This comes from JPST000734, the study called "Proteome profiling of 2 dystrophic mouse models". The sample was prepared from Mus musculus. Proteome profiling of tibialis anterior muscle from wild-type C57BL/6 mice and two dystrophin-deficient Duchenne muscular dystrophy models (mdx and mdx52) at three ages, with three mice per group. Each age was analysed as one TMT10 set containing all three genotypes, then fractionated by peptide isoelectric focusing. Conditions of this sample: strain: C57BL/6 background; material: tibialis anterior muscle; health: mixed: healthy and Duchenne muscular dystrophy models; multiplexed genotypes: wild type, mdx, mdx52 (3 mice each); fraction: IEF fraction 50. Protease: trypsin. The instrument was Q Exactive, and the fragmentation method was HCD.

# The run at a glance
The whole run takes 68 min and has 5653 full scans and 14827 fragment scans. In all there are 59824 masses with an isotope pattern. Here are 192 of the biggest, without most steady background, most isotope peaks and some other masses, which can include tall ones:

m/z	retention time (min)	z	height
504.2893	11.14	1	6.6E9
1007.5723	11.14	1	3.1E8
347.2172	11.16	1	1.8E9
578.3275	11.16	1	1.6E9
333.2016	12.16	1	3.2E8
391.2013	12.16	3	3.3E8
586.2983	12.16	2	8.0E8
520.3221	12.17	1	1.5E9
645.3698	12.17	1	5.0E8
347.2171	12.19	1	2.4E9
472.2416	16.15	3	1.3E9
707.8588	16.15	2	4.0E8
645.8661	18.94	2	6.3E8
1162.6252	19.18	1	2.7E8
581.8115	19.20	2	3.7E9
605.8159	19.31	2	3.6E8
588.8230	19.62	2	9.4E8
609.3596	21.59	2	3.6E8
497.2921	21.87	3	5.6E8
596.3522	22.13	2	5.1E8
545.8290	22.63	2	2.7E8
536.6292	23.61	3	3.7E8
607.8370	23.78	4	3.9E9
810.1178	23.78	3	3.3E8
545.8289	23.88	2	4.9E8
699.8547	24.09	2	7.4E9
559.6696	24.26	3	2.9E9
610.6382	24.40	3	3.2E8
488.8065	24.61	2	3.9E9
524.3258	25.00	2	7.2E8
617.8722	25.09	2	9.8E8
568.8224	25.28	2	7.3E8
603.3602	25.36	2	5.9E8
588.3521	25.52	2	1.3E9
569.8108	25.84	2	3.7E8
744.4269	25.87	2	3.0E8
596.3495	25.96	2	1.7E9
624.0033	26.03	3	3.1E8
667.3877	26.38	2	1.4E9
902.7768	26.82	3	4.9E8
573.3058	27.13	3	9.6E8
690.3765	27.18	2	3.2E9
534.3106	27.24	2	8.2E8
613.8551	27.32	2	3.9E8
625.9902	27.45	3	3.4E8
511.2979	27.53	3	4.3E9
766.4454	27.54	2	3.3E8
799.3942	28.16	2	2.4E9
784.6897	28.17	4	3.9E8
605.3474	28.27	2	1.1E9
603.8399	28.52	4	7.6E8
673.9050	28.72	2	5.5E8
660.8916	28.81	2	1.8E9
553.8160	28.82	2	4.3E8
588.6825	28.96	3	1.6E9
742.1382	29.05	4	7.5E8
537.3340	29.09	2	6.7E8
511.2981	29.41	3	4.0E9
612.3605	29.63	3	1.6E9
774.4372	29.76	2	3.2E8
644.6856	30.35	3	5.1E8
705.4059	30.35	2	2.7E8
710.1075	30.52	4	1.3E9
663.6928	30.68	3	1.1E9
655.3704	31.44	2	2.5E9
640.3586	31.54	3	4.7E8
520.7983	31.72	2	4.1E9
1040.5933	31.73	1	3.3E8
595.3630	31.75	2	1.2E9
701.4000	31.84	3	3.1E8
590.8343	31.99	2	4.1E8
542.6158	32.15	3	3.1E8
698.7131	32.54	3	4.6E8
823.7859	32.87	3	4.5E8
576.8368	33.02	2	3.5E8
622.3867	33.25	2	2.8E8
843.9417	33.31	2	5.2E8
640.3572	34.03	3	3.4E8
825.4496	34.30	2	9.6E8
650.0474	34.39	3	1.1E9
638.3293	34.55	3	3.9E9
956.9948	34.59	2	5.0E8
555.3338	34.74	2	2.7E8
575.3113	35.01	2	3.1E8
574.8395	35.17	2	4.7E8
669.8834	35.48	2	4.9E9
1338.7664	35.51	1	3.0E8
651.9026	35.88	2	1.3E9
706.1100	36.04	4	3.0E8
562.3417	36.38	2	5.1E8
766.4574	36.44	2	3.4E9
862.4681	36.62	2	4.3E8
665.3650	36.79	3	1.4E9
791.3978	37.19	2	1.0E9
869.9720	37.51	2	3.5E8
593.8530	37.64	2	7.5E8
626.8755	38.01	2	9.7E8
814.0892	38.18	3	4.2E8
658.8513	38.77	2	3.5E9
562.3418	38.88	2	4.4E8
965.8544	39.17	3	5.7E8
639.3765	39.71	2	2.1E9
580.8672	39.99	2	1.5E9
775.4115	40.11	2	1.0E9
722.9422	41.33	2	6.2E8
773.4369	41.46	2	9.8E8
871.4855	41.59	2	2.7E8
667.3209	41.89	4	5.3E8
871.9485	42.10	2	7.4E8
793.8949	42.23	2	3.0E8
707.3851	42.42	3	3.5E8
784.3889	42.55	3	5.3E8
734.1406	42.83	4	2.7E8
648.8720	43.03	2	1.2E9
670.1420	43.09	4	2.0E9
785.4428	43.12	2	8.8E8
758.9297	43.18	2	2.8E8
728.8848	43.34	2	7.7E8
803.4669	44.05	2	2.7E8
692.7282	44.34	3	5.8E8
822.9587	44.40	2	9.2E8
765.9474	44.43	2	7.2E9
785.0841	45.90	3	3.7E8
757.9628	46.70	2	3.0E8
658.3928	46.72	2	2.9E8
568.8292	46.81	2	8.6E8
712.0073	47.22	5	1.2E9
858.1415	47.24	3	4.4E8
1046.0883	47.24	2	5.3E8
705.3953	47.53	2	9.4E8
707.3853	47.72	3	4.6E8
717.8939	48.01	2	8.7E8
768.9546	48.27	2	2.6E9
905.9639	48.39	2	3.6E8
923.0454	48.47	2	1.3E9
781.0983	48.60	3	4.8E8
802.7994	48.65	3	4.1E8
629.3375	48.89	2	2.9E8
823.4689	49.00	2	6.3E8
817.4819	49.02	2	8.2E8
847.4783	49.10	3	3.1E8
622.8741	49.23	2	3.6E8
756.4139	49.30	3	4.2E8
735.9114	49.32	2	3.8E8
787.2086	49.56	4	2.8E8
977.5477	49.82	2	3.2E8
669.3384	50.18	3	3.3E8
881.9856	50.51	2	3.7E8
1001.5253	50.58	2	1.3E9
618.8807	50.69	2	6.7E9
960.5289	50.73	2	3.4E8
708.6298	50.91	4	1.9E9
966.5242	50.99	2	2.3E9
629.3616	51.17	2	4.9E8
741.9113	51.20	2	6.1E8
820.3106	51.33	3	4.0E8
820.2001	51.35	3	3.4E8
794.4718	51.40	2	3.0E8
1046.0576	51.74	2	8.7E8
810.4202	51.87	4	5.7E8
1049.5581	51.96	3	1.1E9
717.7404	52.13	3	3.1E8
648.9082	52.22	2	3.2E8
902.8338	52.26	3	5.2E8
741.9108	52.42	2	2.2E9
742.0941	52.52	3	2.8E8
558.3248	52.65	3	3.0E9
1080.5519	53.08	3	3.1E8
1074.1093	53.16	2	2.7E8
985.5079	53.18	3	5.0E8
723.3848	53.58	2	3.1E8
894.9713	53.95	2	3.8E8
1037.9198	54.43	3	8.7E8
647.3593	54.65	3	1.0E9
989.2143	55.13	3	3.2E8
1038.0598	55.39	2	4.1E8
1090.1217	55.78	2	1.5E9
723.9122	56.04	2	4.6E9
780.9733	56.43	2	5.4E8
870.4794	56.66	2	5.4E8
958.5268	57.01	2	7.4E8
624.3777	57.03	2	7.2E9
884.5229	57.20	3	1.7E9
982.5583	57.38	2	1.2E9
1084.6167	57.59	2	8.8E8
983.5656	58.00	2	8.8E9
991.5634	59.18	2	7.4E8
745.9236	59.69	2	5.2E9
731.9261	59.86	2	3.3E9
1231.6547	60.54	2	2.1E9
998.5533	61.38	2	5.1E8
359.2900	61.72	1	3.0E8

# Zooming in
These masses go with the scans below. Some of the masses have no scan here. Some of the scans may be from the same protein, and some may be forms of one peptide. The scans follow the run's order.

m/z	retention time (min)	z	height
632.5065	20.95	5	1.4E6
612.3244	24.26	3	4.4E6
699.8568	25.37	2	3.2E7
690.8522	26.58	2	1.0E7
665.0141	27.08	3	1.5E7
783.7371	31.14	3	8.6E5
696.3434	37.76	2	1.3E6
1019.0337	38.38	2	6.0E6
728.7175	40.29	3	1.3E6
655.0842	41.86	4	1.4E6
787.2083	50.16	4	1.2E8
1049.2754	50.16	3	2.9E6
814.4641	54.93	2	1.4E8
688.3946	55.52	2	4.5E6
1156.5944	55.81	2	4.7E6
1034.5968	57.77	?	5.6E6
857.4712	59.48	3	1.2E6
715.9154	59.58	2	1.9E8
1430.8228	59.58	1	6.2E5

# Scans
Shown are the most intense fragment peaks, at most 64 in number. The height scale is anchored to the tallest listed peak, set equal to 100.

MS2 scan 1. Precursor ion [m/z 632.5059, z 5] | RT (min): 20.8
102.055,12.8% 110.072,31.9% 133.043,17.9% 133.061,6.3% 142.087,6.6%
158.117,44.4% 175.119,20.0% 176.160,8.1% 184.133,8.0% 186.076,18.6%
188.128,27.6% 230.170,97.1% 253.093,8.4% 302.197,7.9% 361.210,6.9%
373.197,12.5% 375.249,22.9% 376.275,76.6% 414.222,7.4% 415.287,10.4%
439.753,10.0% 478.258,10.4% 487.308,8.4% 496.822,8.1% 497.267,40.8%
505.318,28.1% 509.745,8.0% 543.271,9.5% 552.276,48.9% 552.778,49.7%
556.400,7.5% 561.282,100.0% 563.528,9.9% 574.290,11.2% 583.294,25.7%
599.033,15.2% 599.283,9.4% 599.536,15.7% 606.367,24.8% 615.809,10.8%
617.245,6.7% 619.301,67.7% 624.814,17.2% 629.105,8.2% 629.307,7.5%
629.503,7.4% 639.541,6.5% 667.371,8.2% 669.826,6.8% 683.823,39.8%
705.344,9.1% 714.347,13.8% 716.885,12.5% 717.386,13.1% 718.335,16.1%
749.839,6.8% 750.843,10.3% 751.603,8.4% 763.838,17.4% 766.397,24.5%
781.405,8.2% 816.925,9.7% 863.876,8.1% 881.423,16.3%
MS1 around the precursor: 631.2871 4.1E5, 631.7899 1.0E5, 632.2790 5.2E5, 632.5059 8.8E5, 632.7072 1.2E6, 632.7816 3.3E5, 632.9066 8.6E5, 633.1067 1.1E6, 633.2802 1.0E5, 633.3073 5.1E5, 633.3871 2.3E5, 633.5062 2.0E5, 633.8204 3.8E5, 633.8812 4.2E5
Peak annotations:
* 102.06 = E immonium
* 110.07 = H immonium
* 133.04 = C(cam) immonium
* 230.17 = intact tag
* 253.09 = int. HD
* 361.21 = b1
* 376.28 = y1
* 415.29 = int. GK(tmt)
* 439.75 = b3++
* 478.26 = y8+++
* 487.31 = y2-H2O
* 497.27 = b4++
* 505.32 = y2
* 509.75 = y6++
* 552.78 = b5-H2O++
* 606.37 = y3
* 619.30 = b6++
* 629.11 = precursor-NH3^5
* 629.31 = precursor-NH3^5 M+1
* 629.50 = precursor-NH3^5 M+2
* 667.37 = int. GK(tmt)HD
* 683.82 = b7++
* 714.35 = b12+++
* 716.89 = y8++
* 717.39 = y8++ M+1
* 763.84 = b8++
* 766.40 = y4
* 781.41 = y9++
* 816.93 = y10++
* 863.88 = b10++
* 881.42 = y5
Plausible peptides:
1. (tmt)-MC(cam)K(tmt)DEDEC(cam)AEGK(tmt)HDC(cam)TEK(tmt) (prob. 99%)
Protein: Fibrillin-1 (Fbn1, Q61554)

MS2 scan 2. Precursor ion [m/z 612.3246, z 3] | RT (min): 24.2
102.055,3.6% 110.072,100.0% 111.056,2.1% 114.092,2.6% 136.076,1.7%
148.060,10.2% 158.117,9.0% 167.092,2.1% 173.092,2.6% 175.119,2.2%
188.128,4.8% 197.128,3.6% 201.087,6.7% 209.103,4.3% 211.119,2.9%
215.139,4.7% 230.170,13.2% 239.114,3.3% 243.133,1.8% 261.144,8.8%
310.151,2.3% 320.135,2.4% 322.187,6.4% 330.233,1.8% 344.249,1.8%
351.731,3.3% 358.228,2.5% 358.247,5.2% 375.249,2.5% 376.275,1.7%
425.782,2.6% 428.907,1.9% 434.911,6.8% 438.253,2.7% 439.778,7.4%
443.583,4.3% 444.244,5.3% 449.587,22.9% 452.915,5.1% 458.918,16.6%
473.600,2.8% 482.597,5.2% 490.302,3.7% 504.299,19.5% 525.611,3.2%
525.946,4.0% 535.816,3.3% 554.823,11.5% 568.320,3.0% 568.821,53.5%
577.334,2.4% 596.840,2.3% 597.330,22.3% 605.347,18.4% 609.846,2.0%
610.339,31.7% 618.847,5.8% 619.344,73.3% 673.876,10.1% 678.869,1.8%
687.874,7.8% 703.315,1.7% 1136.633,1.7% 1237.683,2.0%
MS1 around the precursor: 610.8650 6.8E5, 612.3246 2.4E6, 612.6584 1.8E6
Peak annotations:
* 102.06 = E immonium
* 110.07 = H immonium
* 136.08 = Y immonium
* 148.06 = y1
* 173.09 = int. AE-CO
* 201.09 = int. AE
* 209.10 = int. HA
* 211.12 = int. TH-CO
* 230.17 = intact tag
* 239.11 = int. TH
* 243.13 = y2-H2O
* 261.14 = y2
* 310.15 = int. THA
* 330.23 = a1
* 358.23 = b1
* 358.25 = b2++
* 439.78 = b3++
* 504.30 = b4++
* 568.82 = b5++
* 610.34 = b6-H2O++
* 619.34 = b6++
* 678.87 = b7-H2O++
* 687.87 = b7++
* 1136.63 = b5
* 1237.68 = b6
Plausible peptides:
1. (tmt)-QK(tmt)YEETHAELE (prob. 99%)
Protein: Myosin-1 (Myh1, Q5SX40) (or a close relative)

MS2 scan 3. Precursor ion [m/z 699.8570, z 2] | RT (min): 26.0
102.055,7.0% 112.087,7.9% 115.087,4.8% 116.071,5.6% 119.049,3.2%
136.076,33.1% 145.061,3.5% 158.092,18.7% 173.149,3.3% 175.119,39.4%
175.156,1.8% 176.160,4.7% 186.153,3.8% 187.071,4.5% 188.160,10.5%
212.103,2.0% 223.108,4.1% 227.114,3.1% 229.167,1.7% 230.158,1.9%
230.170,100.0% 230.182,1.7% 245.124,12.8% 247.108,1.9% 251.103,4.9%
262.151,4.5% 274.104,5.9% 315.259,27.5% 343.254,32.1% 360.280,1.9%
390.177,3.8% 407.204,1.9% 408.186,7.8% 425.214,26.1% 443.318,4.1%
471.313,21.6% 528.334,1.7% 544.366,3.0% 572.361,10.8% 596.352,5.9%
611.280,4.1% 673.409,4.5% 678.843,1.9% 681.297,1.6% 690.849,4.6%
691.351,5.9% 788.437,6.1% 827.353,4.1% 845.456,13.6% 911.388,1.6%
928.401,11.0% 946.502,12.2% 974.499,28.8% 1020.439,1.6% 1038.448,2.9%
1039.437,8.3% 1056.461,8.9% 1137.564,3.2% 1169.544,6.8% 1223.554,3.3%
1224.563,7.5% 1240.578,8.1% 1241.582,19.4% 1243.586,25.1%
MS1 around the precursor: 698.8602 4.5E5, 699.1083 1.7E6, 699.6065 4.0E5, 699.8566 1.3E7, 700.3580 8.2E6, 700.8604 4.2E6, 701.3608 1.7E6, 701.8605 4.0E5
Peak annotations:
* 102.06 = E immonium
* 112.09 = R-NH3 immonium
* 136.08 = Y immonium
* 145.06 = int. SG
* 158.09 = y1-NH3
* 175.12 = y1
* 187.07 = int. GE
* 223.11 = int. YS-CO
* 230.17 = intact tag
* 245.12 = y2-NH3
* 251.10 = int. YS
* 262.15 = y2
* 274.10 = int. ESG
* 315.26 = a1
* 343.25 = b1
* 407.20 = y3-H2O
* 408.19 = y3-NH3
* 425.21 = y3
* 443.32 = a2
* 471.31 = b2
* 544.37 = a3
* 572.36 = b3
* 611.28 = y5
* 690.85 = precursor-H2O++
* 691.35 = precursor-H2O++ M+1
* 788.44 = b5
* 827.35 = y7
* 845.46 = b6
* 928.40 = y8
* 946.50 = a7
* 974.50 = b7
* 1038.45 = y9-H2O
* 1039.44 = y9-NH3
* 1056.46 = y9
* 1137.56 = b8
Plausible peptides:
1. (tmt)-LQTESGEYSR (prob. 99%)
Protein: Myosin-1 (Myh1, Q5SX40)

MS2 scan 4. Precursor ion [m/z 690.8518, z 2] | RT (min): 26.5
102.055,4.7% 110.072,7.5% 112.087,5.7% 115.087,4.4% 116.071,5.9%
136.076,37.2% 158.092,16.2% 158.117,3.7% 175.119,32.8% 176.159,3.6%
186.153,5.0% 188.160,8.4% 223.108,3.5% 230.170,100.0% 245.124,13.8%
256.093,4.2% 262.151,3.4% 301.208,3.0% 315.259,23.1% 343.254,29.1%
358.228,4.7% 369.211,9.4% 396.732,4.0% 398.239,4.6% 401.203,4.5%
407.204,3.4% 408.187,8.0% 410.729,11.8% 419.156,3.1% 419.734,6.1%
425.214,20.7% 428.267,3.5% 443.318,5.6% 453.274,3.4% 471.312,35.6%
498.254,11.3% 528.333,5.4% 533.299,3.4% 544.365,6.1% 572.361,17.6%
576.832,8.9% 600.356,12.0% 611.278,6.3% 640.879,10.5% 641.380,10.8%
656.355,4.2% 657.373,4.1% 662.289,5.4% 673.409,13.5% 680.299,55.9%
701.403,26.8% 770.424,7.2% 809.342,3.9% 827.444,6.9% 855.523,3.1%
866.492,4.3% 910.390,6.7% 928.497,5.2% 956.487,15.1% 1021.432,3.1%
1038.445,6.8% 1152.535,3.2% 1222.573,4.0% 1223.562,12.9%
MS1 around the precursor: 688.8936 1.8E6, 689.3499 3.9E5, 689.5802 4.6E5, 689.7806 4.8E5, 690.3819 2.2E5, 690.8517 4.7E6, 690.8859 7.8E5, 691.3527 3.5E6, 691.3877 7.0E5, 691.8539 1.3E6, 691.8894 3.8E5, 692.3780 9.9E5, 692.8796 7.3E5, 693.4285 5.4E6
Relative to scan 3, the neutral mass is about 18.01 Da lighter. Recurring here: scan 3's b1, b2, b3, y1, y2, y3 and y5. Moved by the same mass: scan 3's b5 to 770.42, b6 to 827.44, b7 to 956.49, y7 to 809.34, y8 to 910.39.
Peak annotations:
* 102.06 = E immonium
* 112.09 = R-NH3 immonium
* 136.08 = Y immonium
* 158.09 = y1-NH3
* 175.12 = y1
* 230.17 = intact tag
* 245.12 = y2-NH3
* 256.09 = int. ES(-h2o)G
* 262.15 = y2
* 315.26 = a1
* 343.25 = b1
* 407.20 = y3-H2O
* 408.19 = y3-NH3
* 419.16 = int. S(-h2o)GEY
* 425.21 = y3
* 443.32 = a2
* 471.31 = b2
* 544.37 = a3
* 572.36 = b3
* 611.28 = y5
* 662.29 = y6-H2O
* 673.41 = a4
* 680.30 = y6
* 701.40 = b4
* 770.42 = b5
* 809.34 = y7
* 827.44 = b6
* 910.39 = y8
* 928.50 = a7
* 956.49 = b7
* 1038.45 = y9
Plausible peptides:
1. (tmt)-LQTES(-h2o)GEYSR (prob. 90%)
Protein: Myosin-1 (Myh1, Q5SX40)

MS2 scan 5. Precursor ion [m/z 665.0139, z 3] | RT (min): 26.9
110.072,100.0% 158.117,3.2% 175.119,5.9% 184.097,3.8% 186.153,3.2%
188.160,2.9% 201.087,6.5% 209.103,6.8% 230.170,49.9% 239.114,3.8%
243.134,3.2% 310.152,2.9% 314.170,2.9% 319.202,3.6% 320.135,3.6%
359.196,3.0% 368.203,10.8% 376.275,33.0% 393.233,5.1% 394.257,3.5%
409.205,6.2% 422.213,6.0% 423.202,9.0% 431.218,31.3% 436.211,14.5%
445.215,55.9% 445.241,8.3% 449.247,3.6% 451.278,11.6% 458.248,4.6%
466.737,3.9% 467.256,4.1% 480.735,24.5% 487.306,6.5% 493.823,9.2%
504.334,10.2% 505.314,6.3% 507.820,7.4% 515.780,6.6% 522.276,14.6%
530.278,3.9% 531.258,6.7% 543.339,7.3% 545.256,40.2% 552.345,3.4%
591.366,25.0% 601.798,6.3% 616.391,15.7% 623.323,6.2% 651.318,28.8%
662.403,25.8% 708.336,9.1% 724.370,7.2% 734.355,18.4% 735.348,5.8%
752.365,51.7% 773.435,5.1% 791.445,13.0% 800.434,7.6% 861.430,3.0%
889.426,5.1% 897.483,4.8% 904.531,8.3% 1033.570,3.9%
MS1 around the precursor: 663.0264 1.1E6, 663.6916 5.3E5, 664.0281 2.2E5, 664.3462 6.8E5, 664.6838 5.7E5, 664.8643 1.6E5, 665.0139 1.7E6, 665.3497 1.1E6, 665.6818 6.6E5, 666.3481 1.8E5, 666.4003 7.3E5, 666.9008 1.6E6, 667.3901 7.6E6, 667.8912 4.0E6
Peak annotations:
* 110.07 = H immonium
* 201.09 = int. AE
* 209.10 = int. HA
* 230.17 = intact tag
* 239.11 = int. TH
* 243.13 = int. EL
* 310.15 = int. THA
* 314.17 = int. AEL
* 376.28 = y1
* 393.23 = b1
* 436.21 = b5-H2O++
* 445.22 = b5++
* 480.74 = b6++
* 487.31 = y2-NH3
* 504.33 = y2
* 522.28 = b2
* 545.26 = b7++
* 591.37 = y3
* 601.80 = b8++
* 623.32 = a3
* 651.32 = b3
* 662.40 = y4
* 724.37 = a4
* 734.36 = b4-H2O
* 752.37 = b4
* 773.44 = y5-H2O
* 791.45 = y5
* 861.43 = a5
* 889.43 = b5
* 904.53 = y6
* 1033.57 = y7
Plausible peptides:
1. (tmt)-YEETHAELEASQK(tmt) (prob. 99%)
Protein: Myosin-1 (Myh1, Q5SX40) (or a close relative)

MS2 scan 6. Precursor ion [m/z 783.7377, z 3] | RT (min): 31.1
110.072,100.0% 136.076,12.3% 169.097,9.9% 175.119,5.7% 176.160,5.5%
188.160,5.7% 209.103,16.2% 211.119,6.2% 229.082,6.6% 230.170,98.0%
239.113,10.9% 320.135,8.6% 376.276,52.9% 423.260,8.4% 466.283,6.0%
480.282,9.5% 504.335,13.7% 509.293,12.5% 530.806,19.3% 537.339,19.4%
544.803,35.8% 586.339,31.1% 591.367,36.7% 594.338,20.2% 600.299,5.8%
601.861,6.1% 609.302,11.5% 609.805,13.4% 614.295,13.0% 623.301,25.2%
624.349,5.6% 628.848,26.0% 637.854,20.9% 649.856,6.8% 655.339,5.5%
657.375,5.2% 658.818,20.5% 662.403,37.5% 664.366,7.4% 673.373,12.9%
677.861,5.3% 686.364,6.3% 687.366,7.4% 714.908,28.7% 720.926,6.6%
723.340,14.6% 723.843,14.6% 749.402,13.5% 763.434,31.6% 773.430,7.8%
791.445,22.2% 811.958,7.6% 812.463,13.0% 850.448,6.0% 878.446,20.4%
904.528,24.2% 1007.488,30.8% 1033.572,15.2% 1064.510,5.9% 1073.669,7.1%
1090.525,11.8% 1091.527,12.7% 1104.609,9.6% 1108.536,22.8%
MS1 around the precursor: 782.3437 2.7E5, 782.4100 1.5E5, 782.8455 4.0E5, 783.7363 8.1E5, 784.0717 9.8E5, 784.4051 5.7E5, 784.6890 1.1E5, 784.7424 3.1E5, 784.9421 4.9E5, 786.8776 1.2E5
Compared with scan 5, this peptide measures about 356.17 Da heavier. Recurring here: scan 5's y1, y2, y3, y4, y5, y6 and y7. Moved by the same mass, divided by the ion's charge: that scan's b1 to 749.40 (b3 here), b2 to 878.45 (b4 here), b3 to 1007.49 (b5 here), b4 to 1108.54 (b6 here), b5++ to 623.30 (b7++ here).
Peak annotations:
* 110.07 = H immonium
* 136.08 = Y immonium
* 209.10 = int. HA
* 211.12 = int. TH-CO
* 230.17 = intact tag
* 239.11 = int. TH
* 376.28 = y1
* 504.34 = y2
* 586.34 = b2
* 591.37 = y3
* 614.30 = b7-H2O++
* 623.30 = b7++
* 658.82 = b8++
* 662.40 = y4
* 723.34 = b9++
* 723.84 = b9++ M+1
* 749.40 = b3
* 773.43 = y5-H2O
* 791.45 = y5
* 850.45 = a4
* 878.45 = b4
* 904.53 = y6
* 1007.49 = b5
* 1033.57 = y7
* 1090.53 = b6-H2O
* 1091.53 = b6-H2O M+1
* 1104.61 = y8
* 1108.54 = b6
Plausible peptides:
1. (tmt)-QK(succ)YEETHAELEASQK(tmt) (prob. 90%)
Protein: Myosin-1 (Myh1, Q5SX40) (or a close relative)

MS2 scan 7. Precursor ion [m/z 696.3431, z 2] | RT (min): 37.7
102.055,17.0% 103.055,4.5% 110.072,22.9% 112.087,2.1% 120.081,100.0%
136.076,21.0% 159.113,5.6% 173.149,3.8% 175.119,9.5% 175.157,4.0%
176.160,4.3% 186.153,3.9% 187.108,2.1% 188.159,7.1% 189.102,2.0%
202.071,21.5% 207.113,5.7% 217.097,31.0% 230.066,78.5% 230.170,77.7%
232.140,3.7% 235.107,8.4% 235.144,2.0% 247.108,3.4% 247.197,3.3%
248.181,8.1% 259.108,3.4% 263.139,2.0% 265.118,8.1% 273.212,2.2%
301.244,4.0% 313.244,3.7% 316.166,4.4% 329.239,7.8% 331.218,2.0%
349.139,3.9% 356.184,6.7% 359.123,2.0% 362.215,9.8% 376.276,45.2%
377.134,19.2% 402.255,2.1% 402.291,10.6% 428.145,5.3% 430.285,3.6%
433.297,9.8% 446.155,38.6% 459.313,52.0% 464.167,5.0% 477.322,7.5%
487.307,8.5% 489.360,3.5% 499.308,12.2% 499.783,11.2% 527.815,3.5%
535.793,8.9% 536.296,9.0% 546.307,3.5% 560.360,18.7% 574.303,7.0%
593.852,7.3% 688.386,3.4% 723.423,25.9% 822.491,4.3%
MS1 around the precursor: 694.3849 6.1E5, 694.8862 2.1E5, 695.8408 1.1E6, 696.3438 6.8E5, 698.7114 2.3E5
Peak annotations: nothing assigned
Plausible peptides: unidentified

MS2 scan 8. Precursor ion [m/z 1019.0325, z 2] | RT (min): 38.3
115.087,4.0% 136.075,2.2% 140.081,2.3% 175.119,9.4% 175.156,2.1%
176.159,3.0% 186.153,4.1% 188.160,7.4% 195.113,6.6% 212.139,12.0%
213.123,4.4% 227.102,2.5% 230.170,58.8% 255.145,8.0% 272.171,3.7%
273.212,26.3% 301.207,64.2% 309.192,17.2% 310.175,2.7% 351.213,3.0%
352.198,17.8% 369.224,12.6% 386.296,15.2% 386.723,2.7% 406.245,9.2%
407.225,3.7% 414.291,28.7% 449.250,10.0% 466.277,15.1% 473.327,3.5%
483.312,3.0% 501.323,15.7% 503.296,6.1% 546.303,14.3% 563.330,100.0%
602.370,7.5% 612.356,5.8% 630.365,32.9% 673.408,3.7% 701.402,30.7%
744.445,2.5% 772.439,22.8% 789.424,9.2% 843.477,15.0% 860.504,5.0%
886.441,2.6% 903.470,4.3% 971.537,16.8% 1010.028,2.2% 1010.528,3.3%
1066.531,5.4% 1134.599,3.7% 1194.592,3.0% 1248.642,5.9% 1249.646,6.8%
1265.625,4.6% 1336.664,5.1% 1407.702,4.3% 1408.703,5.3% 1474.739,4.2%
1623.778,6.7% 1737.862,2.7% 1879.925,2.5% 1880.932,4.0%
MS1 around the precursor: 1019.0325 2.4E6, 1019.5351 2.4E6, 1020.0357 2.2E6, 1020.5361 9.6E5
Peak annotations:
* 136.08 = Y immonium
* 175.12 = y1
* 195.11 = int. PP
* 227.10 = int. PE
* 230.17 = intact tag
* 255.15 = y2-NH3
* 272.17 = y2
* 273.21 = a1
* 301.21 = b1
* 351.21 = y3-H2O
* 352.20 = y3-NH3
* 369.22 = y3
* 386.30 = a2
* 414.29 = b2
* 449.25 = y4-NH3
* 466.28 = y4
* 473.33 = a3
* 483.31 = b3-H2O
* 501.32 = b3
* 546.30 = y5-NH3
* 563.33 = y5
* 602.37 = a4
* 612.36 = b4-H2O
* 630.37 = b4
* 673.41 = a5
* 701.40 = b5
* 744.45 = a6
* 772.44 = b6
* 789.42 = y7
* 843.48 = b7
* 886.44 = y8-NH3
* 903.47 = y8
* 971.54 = b8
* 1010.03 = precursor-H2O++
* 1010.53 = precursor-NH3++
* 1066.53 = y9
* 1134.60 = b9
* 1194.59 = y10
* 1248.64 = b10
* 1249.65 = b10 M+1
* 1265.63 = y11
* 1336.66 = y12
* 1407.70 = y13
* 1408.70 = y13 M+1
* 1474.74 = b12
* 1623.78 = y15
Plausible peptides:
1. (tmt)-AISEAAAQYNPEPPPPR (prob. 99%)
Protein: Calpain small subunit 1 (Capns1, O88456)

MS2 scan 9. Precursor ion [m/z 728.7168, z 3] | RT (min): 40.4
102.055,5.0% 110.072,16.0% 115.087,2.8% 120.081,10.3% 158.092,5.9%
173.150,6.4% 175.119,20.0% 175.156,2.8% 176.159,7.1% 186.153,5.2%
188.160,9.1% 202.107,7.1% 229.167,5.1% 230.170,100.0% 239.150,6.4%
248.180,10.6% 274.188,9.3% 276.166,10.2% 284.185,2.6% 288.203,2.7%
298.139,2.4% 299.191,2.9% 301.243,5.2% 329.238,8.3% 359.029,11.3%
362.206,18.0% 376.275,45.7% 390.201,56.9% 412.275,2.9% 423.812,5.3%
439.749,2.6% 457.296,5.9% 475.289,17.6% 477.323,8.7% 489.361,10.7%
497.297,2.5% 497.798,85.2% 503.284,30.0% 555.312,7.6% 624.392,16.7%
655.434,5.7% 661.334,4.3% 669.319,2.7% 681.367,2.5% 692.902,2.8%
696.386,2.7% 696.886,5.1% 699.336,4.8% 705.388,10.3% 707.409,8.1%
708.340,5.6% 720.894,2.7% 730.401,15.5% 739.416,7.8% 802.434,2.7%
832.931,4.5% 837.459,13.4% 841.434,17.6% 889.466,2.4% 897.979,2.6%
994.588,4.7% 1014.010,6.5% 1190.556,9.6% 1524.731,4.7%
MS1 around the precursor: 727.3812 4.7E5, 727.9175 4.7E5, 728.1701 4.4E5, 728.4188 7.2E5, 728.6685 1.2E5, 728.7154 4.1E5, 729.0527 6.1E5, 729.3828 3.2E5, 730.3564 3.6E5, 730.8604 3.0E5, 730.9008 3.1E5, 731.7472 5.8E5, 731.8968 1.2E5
Peak annotations:
* 102.06 = E immonium
* 120.08 = F immonium
* 230.17 = intact tag
* 362.21 = a1
* 376.28 = y1
* 390.20 = b1
* 439.75 = y5-NH3++
* 475.29 = a2
* 477.32 = y2
* 497.80 = y6++
* 503.28 = b2
* 555.31 = y7++
* 624.39 = y3
* 739.42 = y4
* 802.43 = b5
* 841.43 = y13++
* 889.47 = b6
* 897.98 = y14++
* 994.59 = y6
* 1190.56 = b9
Plausible peptides:
1. (tmt)-C(cam)IPTTSGEDVRDFTK(tmt) (prob. 99%)
Protein: Utrophin (Utrn, E9Q6R7)

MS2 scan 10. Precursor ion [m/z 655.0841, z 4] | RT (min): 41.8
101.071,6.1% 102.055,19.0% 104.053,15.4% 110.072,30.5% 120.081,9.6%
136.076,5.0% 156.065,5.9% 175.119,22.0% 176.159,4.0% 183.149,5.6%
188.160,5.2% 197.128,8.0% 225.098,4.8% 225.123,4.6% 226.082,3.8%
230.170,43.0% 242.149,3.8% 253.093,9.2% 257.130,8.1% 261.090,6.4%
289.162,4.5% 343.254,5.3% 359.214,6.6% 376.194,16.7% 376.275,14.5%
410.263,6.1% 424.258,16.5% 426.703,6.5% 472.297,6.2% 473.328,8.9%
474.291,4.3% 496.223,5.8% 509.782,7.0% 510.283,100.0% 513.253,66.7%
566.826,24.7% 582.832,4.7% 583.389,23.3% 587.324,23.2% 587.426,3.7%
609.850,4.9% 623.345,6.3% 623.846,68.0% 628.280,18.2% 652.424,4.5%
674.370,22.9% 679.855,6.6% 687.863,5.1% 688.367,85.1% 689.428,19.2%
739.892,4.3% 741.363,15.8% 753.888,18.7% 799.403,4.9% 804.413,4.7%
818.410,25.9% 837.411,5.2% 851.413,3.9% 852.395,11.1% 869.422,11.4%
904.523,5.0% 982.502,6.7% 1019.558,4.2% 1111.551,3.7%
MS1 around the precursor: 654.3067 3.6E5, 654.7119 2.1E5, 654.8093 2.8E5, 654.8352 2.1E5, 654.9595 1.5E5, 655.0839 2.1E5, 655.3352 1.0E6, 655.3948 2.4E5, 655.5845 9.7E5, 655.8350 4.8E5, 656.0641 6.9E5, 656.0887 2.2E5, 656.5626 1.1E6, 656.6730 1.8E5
Peak annotations:
* 101.07 = Q immonium
* 102.06 = E immonium
* 104.05 = M immonium
* 110.07 = H immonium
* 175.12 = y1
* 225.10 = int. HS
* 230.17 = intact tag
* 242.15 = int. IQ
* 253.09 = int. N(deam)H
* 257.13 = y4++
* 261.09 = int. ME
* 289.16 = y2
* 376.19 = y3
* 424.26 = b3++
* 426.70 = y7-NH3++
* 496.22 = y4-NH3
* 510.28 = b5++
* 513.25 = y4
* 566.83 = b6++
* 587.43 = b1
* 623.85 = b7++
* 628.28 = y5
* 679.86 = b8-NH3++
* 688.37 = b8++
* 741.36 = y6
* 753.89 = b9++
* 818.41 = b10++
* 851.41 = y7-H2O
* 852.40 = y7-NH3
* 869.42 = y7
* 982.50 = y8
* 1019.56 = b5
* 1111.55 = y9
Plausible peptides:
1. (tmt)-K(tmt)MEGDLNEMEIQLN(deam)HSNR (prob. 99%)
Protein: Myosin-1 (Myh1, Q5SX40) (or a close relative)

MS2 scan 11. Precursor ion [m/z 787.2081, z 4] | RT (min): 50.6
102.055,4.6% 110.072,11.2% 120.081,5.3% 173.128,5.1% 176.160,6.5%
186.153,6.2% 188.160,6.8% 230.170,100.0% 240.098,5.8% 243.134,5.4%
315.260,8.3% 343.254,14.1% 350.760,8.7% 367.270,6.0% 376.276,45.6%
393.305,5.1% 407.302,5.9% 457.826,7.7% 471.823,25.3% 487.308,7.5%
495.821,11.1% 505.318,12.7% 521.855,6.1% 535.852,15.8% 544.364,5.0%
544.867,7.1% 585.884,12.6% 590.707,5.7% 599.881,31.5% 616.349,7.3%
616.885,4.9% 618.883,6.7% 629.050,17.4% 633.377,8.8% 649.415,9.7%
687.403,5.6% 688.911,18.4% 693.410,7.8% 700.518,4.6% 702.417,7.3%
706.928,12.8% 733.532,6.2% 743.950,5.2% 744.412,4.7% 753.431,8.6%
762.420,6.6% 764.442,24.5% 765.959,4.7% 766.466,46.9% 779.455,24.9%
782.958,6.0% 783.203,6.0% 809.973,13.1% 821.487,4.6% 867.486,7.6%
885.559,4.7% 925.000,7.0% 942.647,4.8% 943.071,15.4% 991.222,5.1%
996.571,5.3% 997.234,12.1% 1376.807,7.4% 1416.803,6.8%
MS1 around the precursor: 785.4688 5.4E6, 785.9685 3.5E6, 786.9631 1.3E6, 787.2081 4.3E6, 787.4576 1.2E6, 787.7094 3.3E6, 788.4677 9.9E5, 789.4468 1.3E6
Peak annotations:
* 102.06 = E immonium
* 230.17 = intact tag
* 243.13 = int. LE
* 315.26 = a1
* 343.25 = b1
* 350.76 = b2++
* 367.27 = y2++
* 376.28 = y1
* 407.30 = b3++
* 471.82 = b4++
* 487.31 = y4-NH3++
* 495.82 = y4++
* 535.85 = b5++
* 599.88 = b6++
* 616.89 = y6++
* 649.42 = b7++
* 688.91 = y8++
* 700.52 = b2
* 706.93 = b8++
* 733.53 = y2
* 744.41 = int. EQEK(tmt)
* 753.43 = y9++
* 764.44 = b9++
* 782.96 = precursor-NH3++++
* 783.20 = precursor-NH3++++ M+1
* 809.97 = y10++
* 867.49 = y11++
* 925.00 = y12++
* 942.65 = b4
* 1376.81 = y8
Plausible peptides:
1. (tmt)-IK(tmt)LEQQVDDLEGSLEQEK(tmt)K(tmt) (prob. 99%)
Protein: Myosin-1 (Myh1, Q5SX40) (or a close relative)

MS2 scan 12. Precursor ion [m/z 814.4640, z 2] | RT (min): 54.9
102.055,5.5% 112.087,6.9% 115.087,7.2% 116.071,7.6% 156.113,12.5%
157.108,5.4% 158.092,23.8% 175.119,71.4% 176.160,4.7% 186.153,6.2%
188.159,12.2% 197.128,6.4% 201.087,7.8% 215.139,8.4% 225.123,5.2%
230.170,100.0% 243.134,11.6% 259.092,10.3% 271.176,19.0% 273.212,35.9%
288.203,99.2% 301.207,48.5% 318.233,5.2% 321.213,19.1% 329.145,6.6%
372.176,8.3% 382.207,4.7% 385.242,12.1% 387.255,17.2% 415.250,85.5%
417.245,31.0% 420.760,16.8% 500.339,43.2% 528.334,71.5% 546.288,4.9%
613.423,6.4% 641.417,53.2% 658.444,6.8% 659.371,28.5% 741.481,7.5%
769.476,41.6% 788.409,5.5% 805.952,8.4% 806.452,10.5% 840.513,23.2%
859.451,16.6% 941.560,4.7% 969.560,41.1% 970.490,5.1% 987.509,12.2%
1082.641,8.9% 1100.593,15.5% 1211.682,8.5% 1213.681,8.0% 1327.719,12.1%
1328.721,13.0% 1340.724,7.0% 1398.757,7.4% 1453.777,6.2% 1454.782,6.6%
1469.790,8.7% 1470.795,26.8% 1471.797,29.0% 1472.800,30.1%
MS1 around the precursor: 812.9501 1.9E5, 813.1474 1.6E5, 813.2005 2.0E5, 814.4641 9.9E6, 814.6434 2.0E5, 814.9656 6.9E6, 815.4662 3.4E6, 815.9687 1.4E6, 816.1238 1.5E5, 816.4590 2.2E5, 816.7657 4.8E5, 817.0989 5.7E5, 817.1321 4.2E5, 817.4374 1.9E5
Peak annotations:
* 102.06 = E immonium
* 112.09 = R-NH3 immonium
* 157.11 = y1-H2O
* 158.09 = y1-NH3
* 175.12 = y1
* 201.09 = int. AE
* 215.14 = int. EI-CO
* 225.12 = int. EI-H2O
* 230.17 = intact tag
* 243.13 = int. EI
* 259.09 = int. EE
* 271.18 = y2-NH3
* 273.21 = a1
* 288.20 = y2
* 301.21 = b1
* 329.15 = int. QAE
* 372.18 = int. EIE
* 387.26 = a2
* 415.25 = b2
* 417.25 = y3
* 500.34 = a3
* 528.33 = b3
* 546.29 = y4
* 613.42 = a4
* 641.42 = b4
* 659.37 = y5
* 741.48 = a5
* 769.48 = b5
* 788.41 = y6
* 805.95 = precursor-NH3++
* 806.45 = precursor-NH3++ M+1
* 840.51 = b6
* 859.45 = y7
* 941.56 = a7
* 969.56 = b7
* 970.49 = y8-NH3
* 987.51 = y8
* 1082.64 = b8
* 1100.59 = y9
* 1211.68 = b9
* 1213.68 = y10
* 1327.72 = y11
* 1328.72 = y11 M+1
* 1340.72 = b10
Plausible peptides:
1. (tmt)-ANLLQAEIEELR (prob. 99%)
Protein: Myosin-1 (Myh1, Q5SX40) (or a close relative)

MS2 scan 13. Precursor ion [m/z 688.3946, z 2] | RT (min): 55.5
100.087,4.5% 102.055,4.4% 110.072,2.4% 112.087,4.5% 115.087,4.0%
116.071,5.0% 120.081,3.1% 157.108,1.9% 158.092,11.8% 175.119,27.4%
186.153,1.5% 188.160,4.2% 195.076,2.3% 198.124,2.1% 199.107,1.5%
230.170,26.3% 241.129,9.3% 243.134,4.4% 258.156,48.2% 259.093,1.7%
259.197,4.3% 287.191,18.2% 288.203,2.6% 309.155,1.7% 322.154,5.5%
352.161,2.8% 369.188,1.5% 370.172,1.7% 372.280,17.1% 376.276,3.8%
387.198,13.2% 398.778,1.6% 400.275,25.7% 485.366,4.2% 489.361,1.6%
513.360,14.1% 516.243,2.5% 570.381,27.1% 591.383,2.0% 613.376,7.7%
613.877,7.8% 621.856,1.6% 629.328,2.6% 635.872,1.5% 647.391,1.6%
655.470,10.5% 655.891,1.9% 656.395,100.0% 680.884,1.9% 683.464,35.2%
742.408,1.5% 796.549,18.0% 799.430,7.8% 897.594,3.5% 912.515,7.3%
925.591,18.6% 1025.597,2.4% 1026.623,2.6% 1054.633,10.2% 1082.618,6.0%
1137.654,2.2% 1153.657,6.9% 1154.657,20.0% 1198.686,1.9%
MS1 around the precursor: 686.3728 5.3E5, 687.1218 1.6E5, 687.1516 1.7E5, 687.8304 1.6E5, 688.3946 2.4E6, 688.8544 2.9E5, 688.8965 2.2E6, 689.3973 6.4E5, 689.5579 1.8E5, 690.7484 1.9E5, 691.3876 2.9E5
Peak annotations:
* 102.06 = E immonium
* 112.09 = R-NH3 immonium
* 157.11 = y1-H2O
* 158.09 = y1-NH3
* 175.12 = y1
* 230.17 = intact tag
* 258.16 = y2-CH4SO
* 259.20 = a1
* 287.19 = b1
* 322.15 = y2
* 372.28 = a2
* 387.20 = y3-CH4SO
* 400.28 = b2
* 485.37 = a3
* 513.36 = b3
* 516.24 = y4-CH4SO
* 570.38 = b4
* 629.33 = y5-CH4SO
* 655.47 = a5
* 656.40 = precursor-CH4SO++
* 683.46 = b5
* 742.41 = y6-CH4SO
* 796.55 = b6
* 799.43 = y7-CH4SO
* 897.59 = a7
* 912.52 = y8-CH4SO
* 925.59 = b7
* 1025.60 = y9-CH4SO
* 1054.63 = b8
Plausible peptides:
1. (tmt)-GLLGLLEEM(ox)R (prob. 99%)
Protein: Myosin-1 (Myh1, Q5SX40) (or a close relative)

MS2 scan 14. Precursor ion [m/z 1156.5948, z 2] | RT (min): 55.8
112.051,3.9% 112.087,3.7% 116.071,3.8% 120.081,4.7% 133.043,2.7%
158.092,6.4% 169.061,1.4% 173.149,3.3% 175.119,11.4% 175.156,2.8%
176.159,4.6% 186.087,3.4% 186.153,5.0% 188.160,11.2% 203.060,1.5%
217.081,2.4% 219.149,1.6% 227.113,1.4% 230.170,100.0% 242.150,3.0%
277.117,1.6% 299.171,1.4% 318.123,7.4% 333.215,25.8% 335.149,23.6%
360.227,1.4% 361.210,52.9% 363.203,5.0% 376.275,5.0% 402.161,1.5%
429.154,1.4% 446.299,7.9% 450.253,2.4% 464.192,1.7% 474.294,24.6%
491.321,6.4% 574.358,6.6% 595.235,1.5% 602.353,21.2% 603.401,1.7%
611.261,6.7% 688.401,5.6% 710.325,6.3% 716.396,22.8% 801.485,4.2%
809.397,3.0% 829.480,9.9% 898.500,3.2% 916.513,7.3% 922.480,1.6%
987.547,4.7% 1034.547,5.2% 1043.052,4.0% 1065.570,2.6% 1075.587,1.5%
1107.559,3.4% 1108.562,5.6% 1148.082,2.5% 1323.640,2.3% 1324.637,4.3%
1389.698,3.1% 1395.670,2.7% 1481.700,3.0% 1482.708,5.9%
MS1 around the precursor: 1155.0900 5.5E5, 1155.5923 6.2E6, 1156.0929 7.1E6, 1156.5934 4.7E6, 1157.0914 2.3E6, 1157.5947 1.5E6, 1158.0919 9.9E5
Peak annotations:
* 112.09 = R-NH3 immonium
* 120.08 = F immonium
* 133.04 = C(cam) immonium
* 158.09 = y1-NH3
* 175.12 = y1
* 186.09 = int. GQ
* 217.08 = int. SE
* 230.17 = intact tag
* 242.15 = int. LQ
* 277.12 = int. FE
* 299.17 = int. GQL
* 318.12 = y2-NH3
* 333.22 = a1
* 335.15 = y2
* 361.21 = b1
* 402.16 = int. SEGQ
* 446.30 = a2
* 464.19 = y3
* 474.29 = b2
* 574.36 = a3
* 602.35 = b3
* 611.26 = y4
* 688.40 = a4
* 710.33 = y5
* 716.40 = b4
* 801.49 = a5
* 809.40 = y6
* 829.48 = b5
* 898.50 = b6-H2O
* 916.51 = b6
* 922.48 = y7
* 987.55 = b7
* 1107.56 = y9
* 1108.56 = y9 M+1
* 1323.64 = y11
* 1324.64 = y11 M+1
* 1481.70 = y13
* 1482.71 = y13 M+1
Plausible peptides:
1. (tmt)-MLQNLSASEGQLVVFEC(cam)R picked at isotope +2 (prob. 99%)
Protein: Myopalladin (Mypn, Q5DTJ9)

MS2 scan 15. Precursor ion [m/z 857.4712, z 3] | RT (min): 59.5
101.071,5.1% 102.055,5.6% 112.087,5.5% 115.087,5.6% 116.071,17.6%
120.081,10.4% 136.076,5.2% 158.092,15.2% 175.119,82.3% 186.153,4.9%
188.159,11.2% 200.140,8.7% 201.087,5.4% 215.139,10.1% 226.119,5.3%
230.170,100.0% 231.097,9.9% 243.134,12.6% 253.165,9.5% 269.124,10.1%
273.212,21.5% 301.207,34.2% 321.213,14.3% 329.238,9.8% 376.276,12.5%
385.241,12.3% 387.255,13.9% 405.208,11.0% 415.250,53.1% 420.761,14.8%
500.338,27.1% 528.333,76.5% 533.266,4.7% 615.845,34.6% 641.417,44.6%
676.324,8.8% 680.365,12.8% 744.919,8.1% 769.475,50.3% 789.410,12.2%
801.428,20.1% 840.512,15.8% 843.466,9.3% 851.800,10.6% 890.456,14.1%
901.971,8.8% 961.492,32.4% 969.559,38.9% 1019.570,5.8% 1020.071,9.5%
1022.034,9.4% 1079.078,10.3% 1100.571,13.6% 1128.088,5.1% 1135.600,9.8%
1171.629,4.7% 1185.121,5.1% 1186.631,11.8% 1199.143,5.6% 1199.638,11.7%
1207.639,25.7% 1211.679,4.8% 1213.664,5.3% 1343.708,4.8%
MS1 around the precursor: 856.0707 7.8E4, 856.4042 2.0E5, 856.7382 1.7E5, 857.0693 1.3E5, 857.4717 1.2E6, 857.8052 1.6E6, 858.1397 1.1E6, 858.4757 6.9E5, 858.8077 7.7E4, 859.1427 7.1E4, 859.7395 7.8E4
Against scan 12, this peptide measures about 942.48 Da heavier. Shared peaks include that scan's b2, b3, b4, b5, b6, b7, b9 and y1.
Peak annotations:
* 101.07 = Q immonium
* 102.06 = E immonium
* 112.09 = R-NH3 immonium
* 158.09 = y1-NH3
* 175.12 = y1
* 201.09 = int. AE
* 215.14 = int. TL
* 230.17 = intact tag
* 231.10 = int. TE
* 243.13 = int. EI
* 273.21 = a1
* 301.21 = b1
* 387.26 = a2
* 405.21 = y3
* 415.25 = b2
* 500.34 = a3
* 528.33 = b3
* 533.27 = y4
* 615.85 = y10++
* 641.42 = b4
* 676.32 = y5
* 680.37 = y11++
* 769.48 = b5
* 789.41 = y6
* 801.43 = y13++
* 840.51 = b6
* 851.80 = precursor-NH3+++
* 890.46 = y7
* 961.49 = y8
* 969.56 = b7
* 1019.57 = b16++
* 1020.07 = b16++ M+1
* 1022.03 = y17++
* 1100.57 = y9-NH3
* 1135.60 = y19++
* 1211.68 = b9
Plausible peptides:
1. (tmt)-ANLLQAEIEELRATLE(me)QTER (prob. 90%)
Protein: Myosin-1 (Myh1, Q5SX40) (or a close relative)

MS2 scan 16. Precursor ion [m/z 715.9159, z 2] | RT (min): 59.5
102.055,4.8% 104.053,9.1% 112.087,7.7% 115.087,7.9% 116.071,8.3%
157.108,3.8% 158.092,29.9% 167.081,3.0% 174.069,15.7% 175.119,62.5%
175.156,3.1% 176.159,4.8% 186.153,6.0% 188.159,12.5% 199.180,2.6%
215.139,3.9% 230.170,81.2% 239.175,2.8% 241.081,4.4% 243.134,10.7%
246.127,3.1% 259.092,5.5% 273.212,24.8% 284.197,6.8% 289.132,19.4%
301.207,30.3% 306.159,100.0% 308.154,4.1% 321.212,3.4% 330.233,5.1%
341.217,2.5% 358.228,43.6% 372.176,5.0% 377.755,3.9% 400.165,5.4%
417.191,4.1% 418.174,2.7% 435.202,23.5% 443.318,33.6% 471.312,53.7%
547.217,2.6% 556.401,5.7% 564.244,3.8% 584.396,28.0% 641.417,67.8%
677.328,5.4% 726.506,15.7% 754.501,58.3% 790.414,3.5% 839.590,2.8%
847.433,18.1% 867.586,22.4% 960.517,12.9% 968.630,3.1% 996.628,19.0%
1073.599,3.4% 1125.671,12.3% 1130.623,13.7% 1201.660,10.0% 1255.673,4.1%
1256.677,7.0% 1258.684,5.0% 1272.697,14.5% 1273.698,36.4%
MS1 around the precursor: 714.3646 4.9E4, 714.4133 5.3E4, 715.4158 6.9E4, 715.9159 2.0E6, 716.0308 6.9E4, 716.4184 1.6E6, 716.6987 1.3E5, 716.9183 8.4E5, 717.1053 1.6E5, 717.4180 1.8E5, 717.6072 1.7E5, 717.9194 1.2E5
Peak annotations:
* 102.06 = E immonium
* 104.05 = M immonium
* 112.09 = R-NH3 immonium
* 157.11 = y1-H2O
* 158.09 = y1-NH3
* 175.12 = y1
* 215.14 = int. LE-CO
* 230.17 = intact tag
* 241.08 = int. EE-H2O
* 243.13 = int. LE
* 259.09 = int. EE
* 273.21 = a1
* 284.20 = int. GLL
* 289.13 = y2-NH3
* 301.21 = b1
* 306.16 = y2
* 330.23 = a2
* 341.22 = int. GLLG
* 358.23 = b2
* 372.18 = int. LEE
* 417.19 = y3-H2O
* 418.17 = y3-NH3
* 435.20 = y3
* 443.32 = a3
* 471.31 = b3
* 547.22 = y4-NH3
* 556.40 = a4
* 564.24 = y4
* 584.40 = b4
* 641.42 = b5
* 677.33 = y5
* 726.51 = a6
* 754.50 = b6
* 790.41 = y6
* 839.59 = a7
* 847.43 = y7
* 867.59 = b7
* 960.52 = y8
* 968.63 = a8
* 996.63 = b8
* 1073.60 = y9
* 1125.67 = b9
* 1130.62 = y10
Plausible peptides:
1. (tmt)-AGLLGLLEEMR (prob. 99%)
Protein: Myosin-1 (Myh1, Q5SX40) (or a close relative)

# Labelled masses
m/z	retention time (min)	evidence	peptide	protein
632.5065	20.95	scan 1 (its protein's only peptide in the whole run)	(tmt)-MC(cam)K(tmt)DEDEC(cam)AEGK(tmt)HDC(cam)TEK(tmt)	Fbn1 (rests on one peptide)
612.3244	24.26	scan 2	(tmt)-QK(tmt)YEETHAELE	Myh1 (or a close relative)
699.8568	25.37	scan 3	(tmt)-LQTESGEYSR	Myh1
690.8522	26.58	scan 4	(tmt)-LQTES(-h2o)GEYSR	Myh1
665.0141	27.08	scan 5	(tmt)-YEETHAELEASQK(tmt)	Myh1 (or a close relative)
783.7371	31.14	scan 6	(tmt)-QK(succ)YEETHAELEASQK(tmt)	Myh1 (or a close relative)
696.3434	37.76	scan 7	unknown	-
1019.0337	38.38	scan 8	(tmt)-AISEAAAQYNPEPPPPR	Capns1
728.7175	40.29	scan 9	(tmt)-C(cam)IPTTSGEDVRDFTK(tmt)	Utrn
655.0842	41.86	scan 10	(tmt)-K(tmt)MEGDLNEMEIQLN(deam)HSNR	Myh1 (or a close relative)
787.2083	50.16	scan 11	(tmt)-IK(tmt)LEQQVDDLEGSLEQEK(tmt)K(tmt)	Myh1 (or a close relative)
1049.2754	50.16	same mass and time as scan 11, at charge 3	(tmt)-IK(tmt)LEQQVDDLEGSLEQEK(tmt)K(tmt)	Myh1 (or a close relative)
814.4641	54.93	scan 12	(tmt)-ANLLQAEIEELR	Myh1 (or a close relative)
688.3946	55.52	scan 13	(tmt)-GLLGLLEEM(ox)R	Myh1 (or a close relative)
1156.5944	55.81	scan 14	(tmt)-MLQNLSASEGQLVVFEC(cam)R picked at isotope +2	Mypn
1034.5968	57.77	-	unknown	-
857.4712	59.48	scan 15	(tmt)-ANLLQAEIEELRATLE(me)QTER	Myh1 (or a close relative)
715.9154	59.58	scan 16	(tmt)-AGLLGLLEEMR	Myh1 (or a close relative)
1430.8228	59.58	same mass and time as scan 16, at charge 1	(tmt)-AGLLGLLEEMR	Myh1 (or a close relative)

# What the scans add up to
- Scans 2, 3, 4, 5, 6, 10, 11, 12, 13, 15 and 16: 10 peptides of Myosin-1 (Myh1, Q5SX40). These scans cover residues 774-784, 1032-1050, 1287-1296, 1465-1479, 1624-1641 and 1685-1704 of its 1942 residues. 9 of the peptides could also come from a close relative.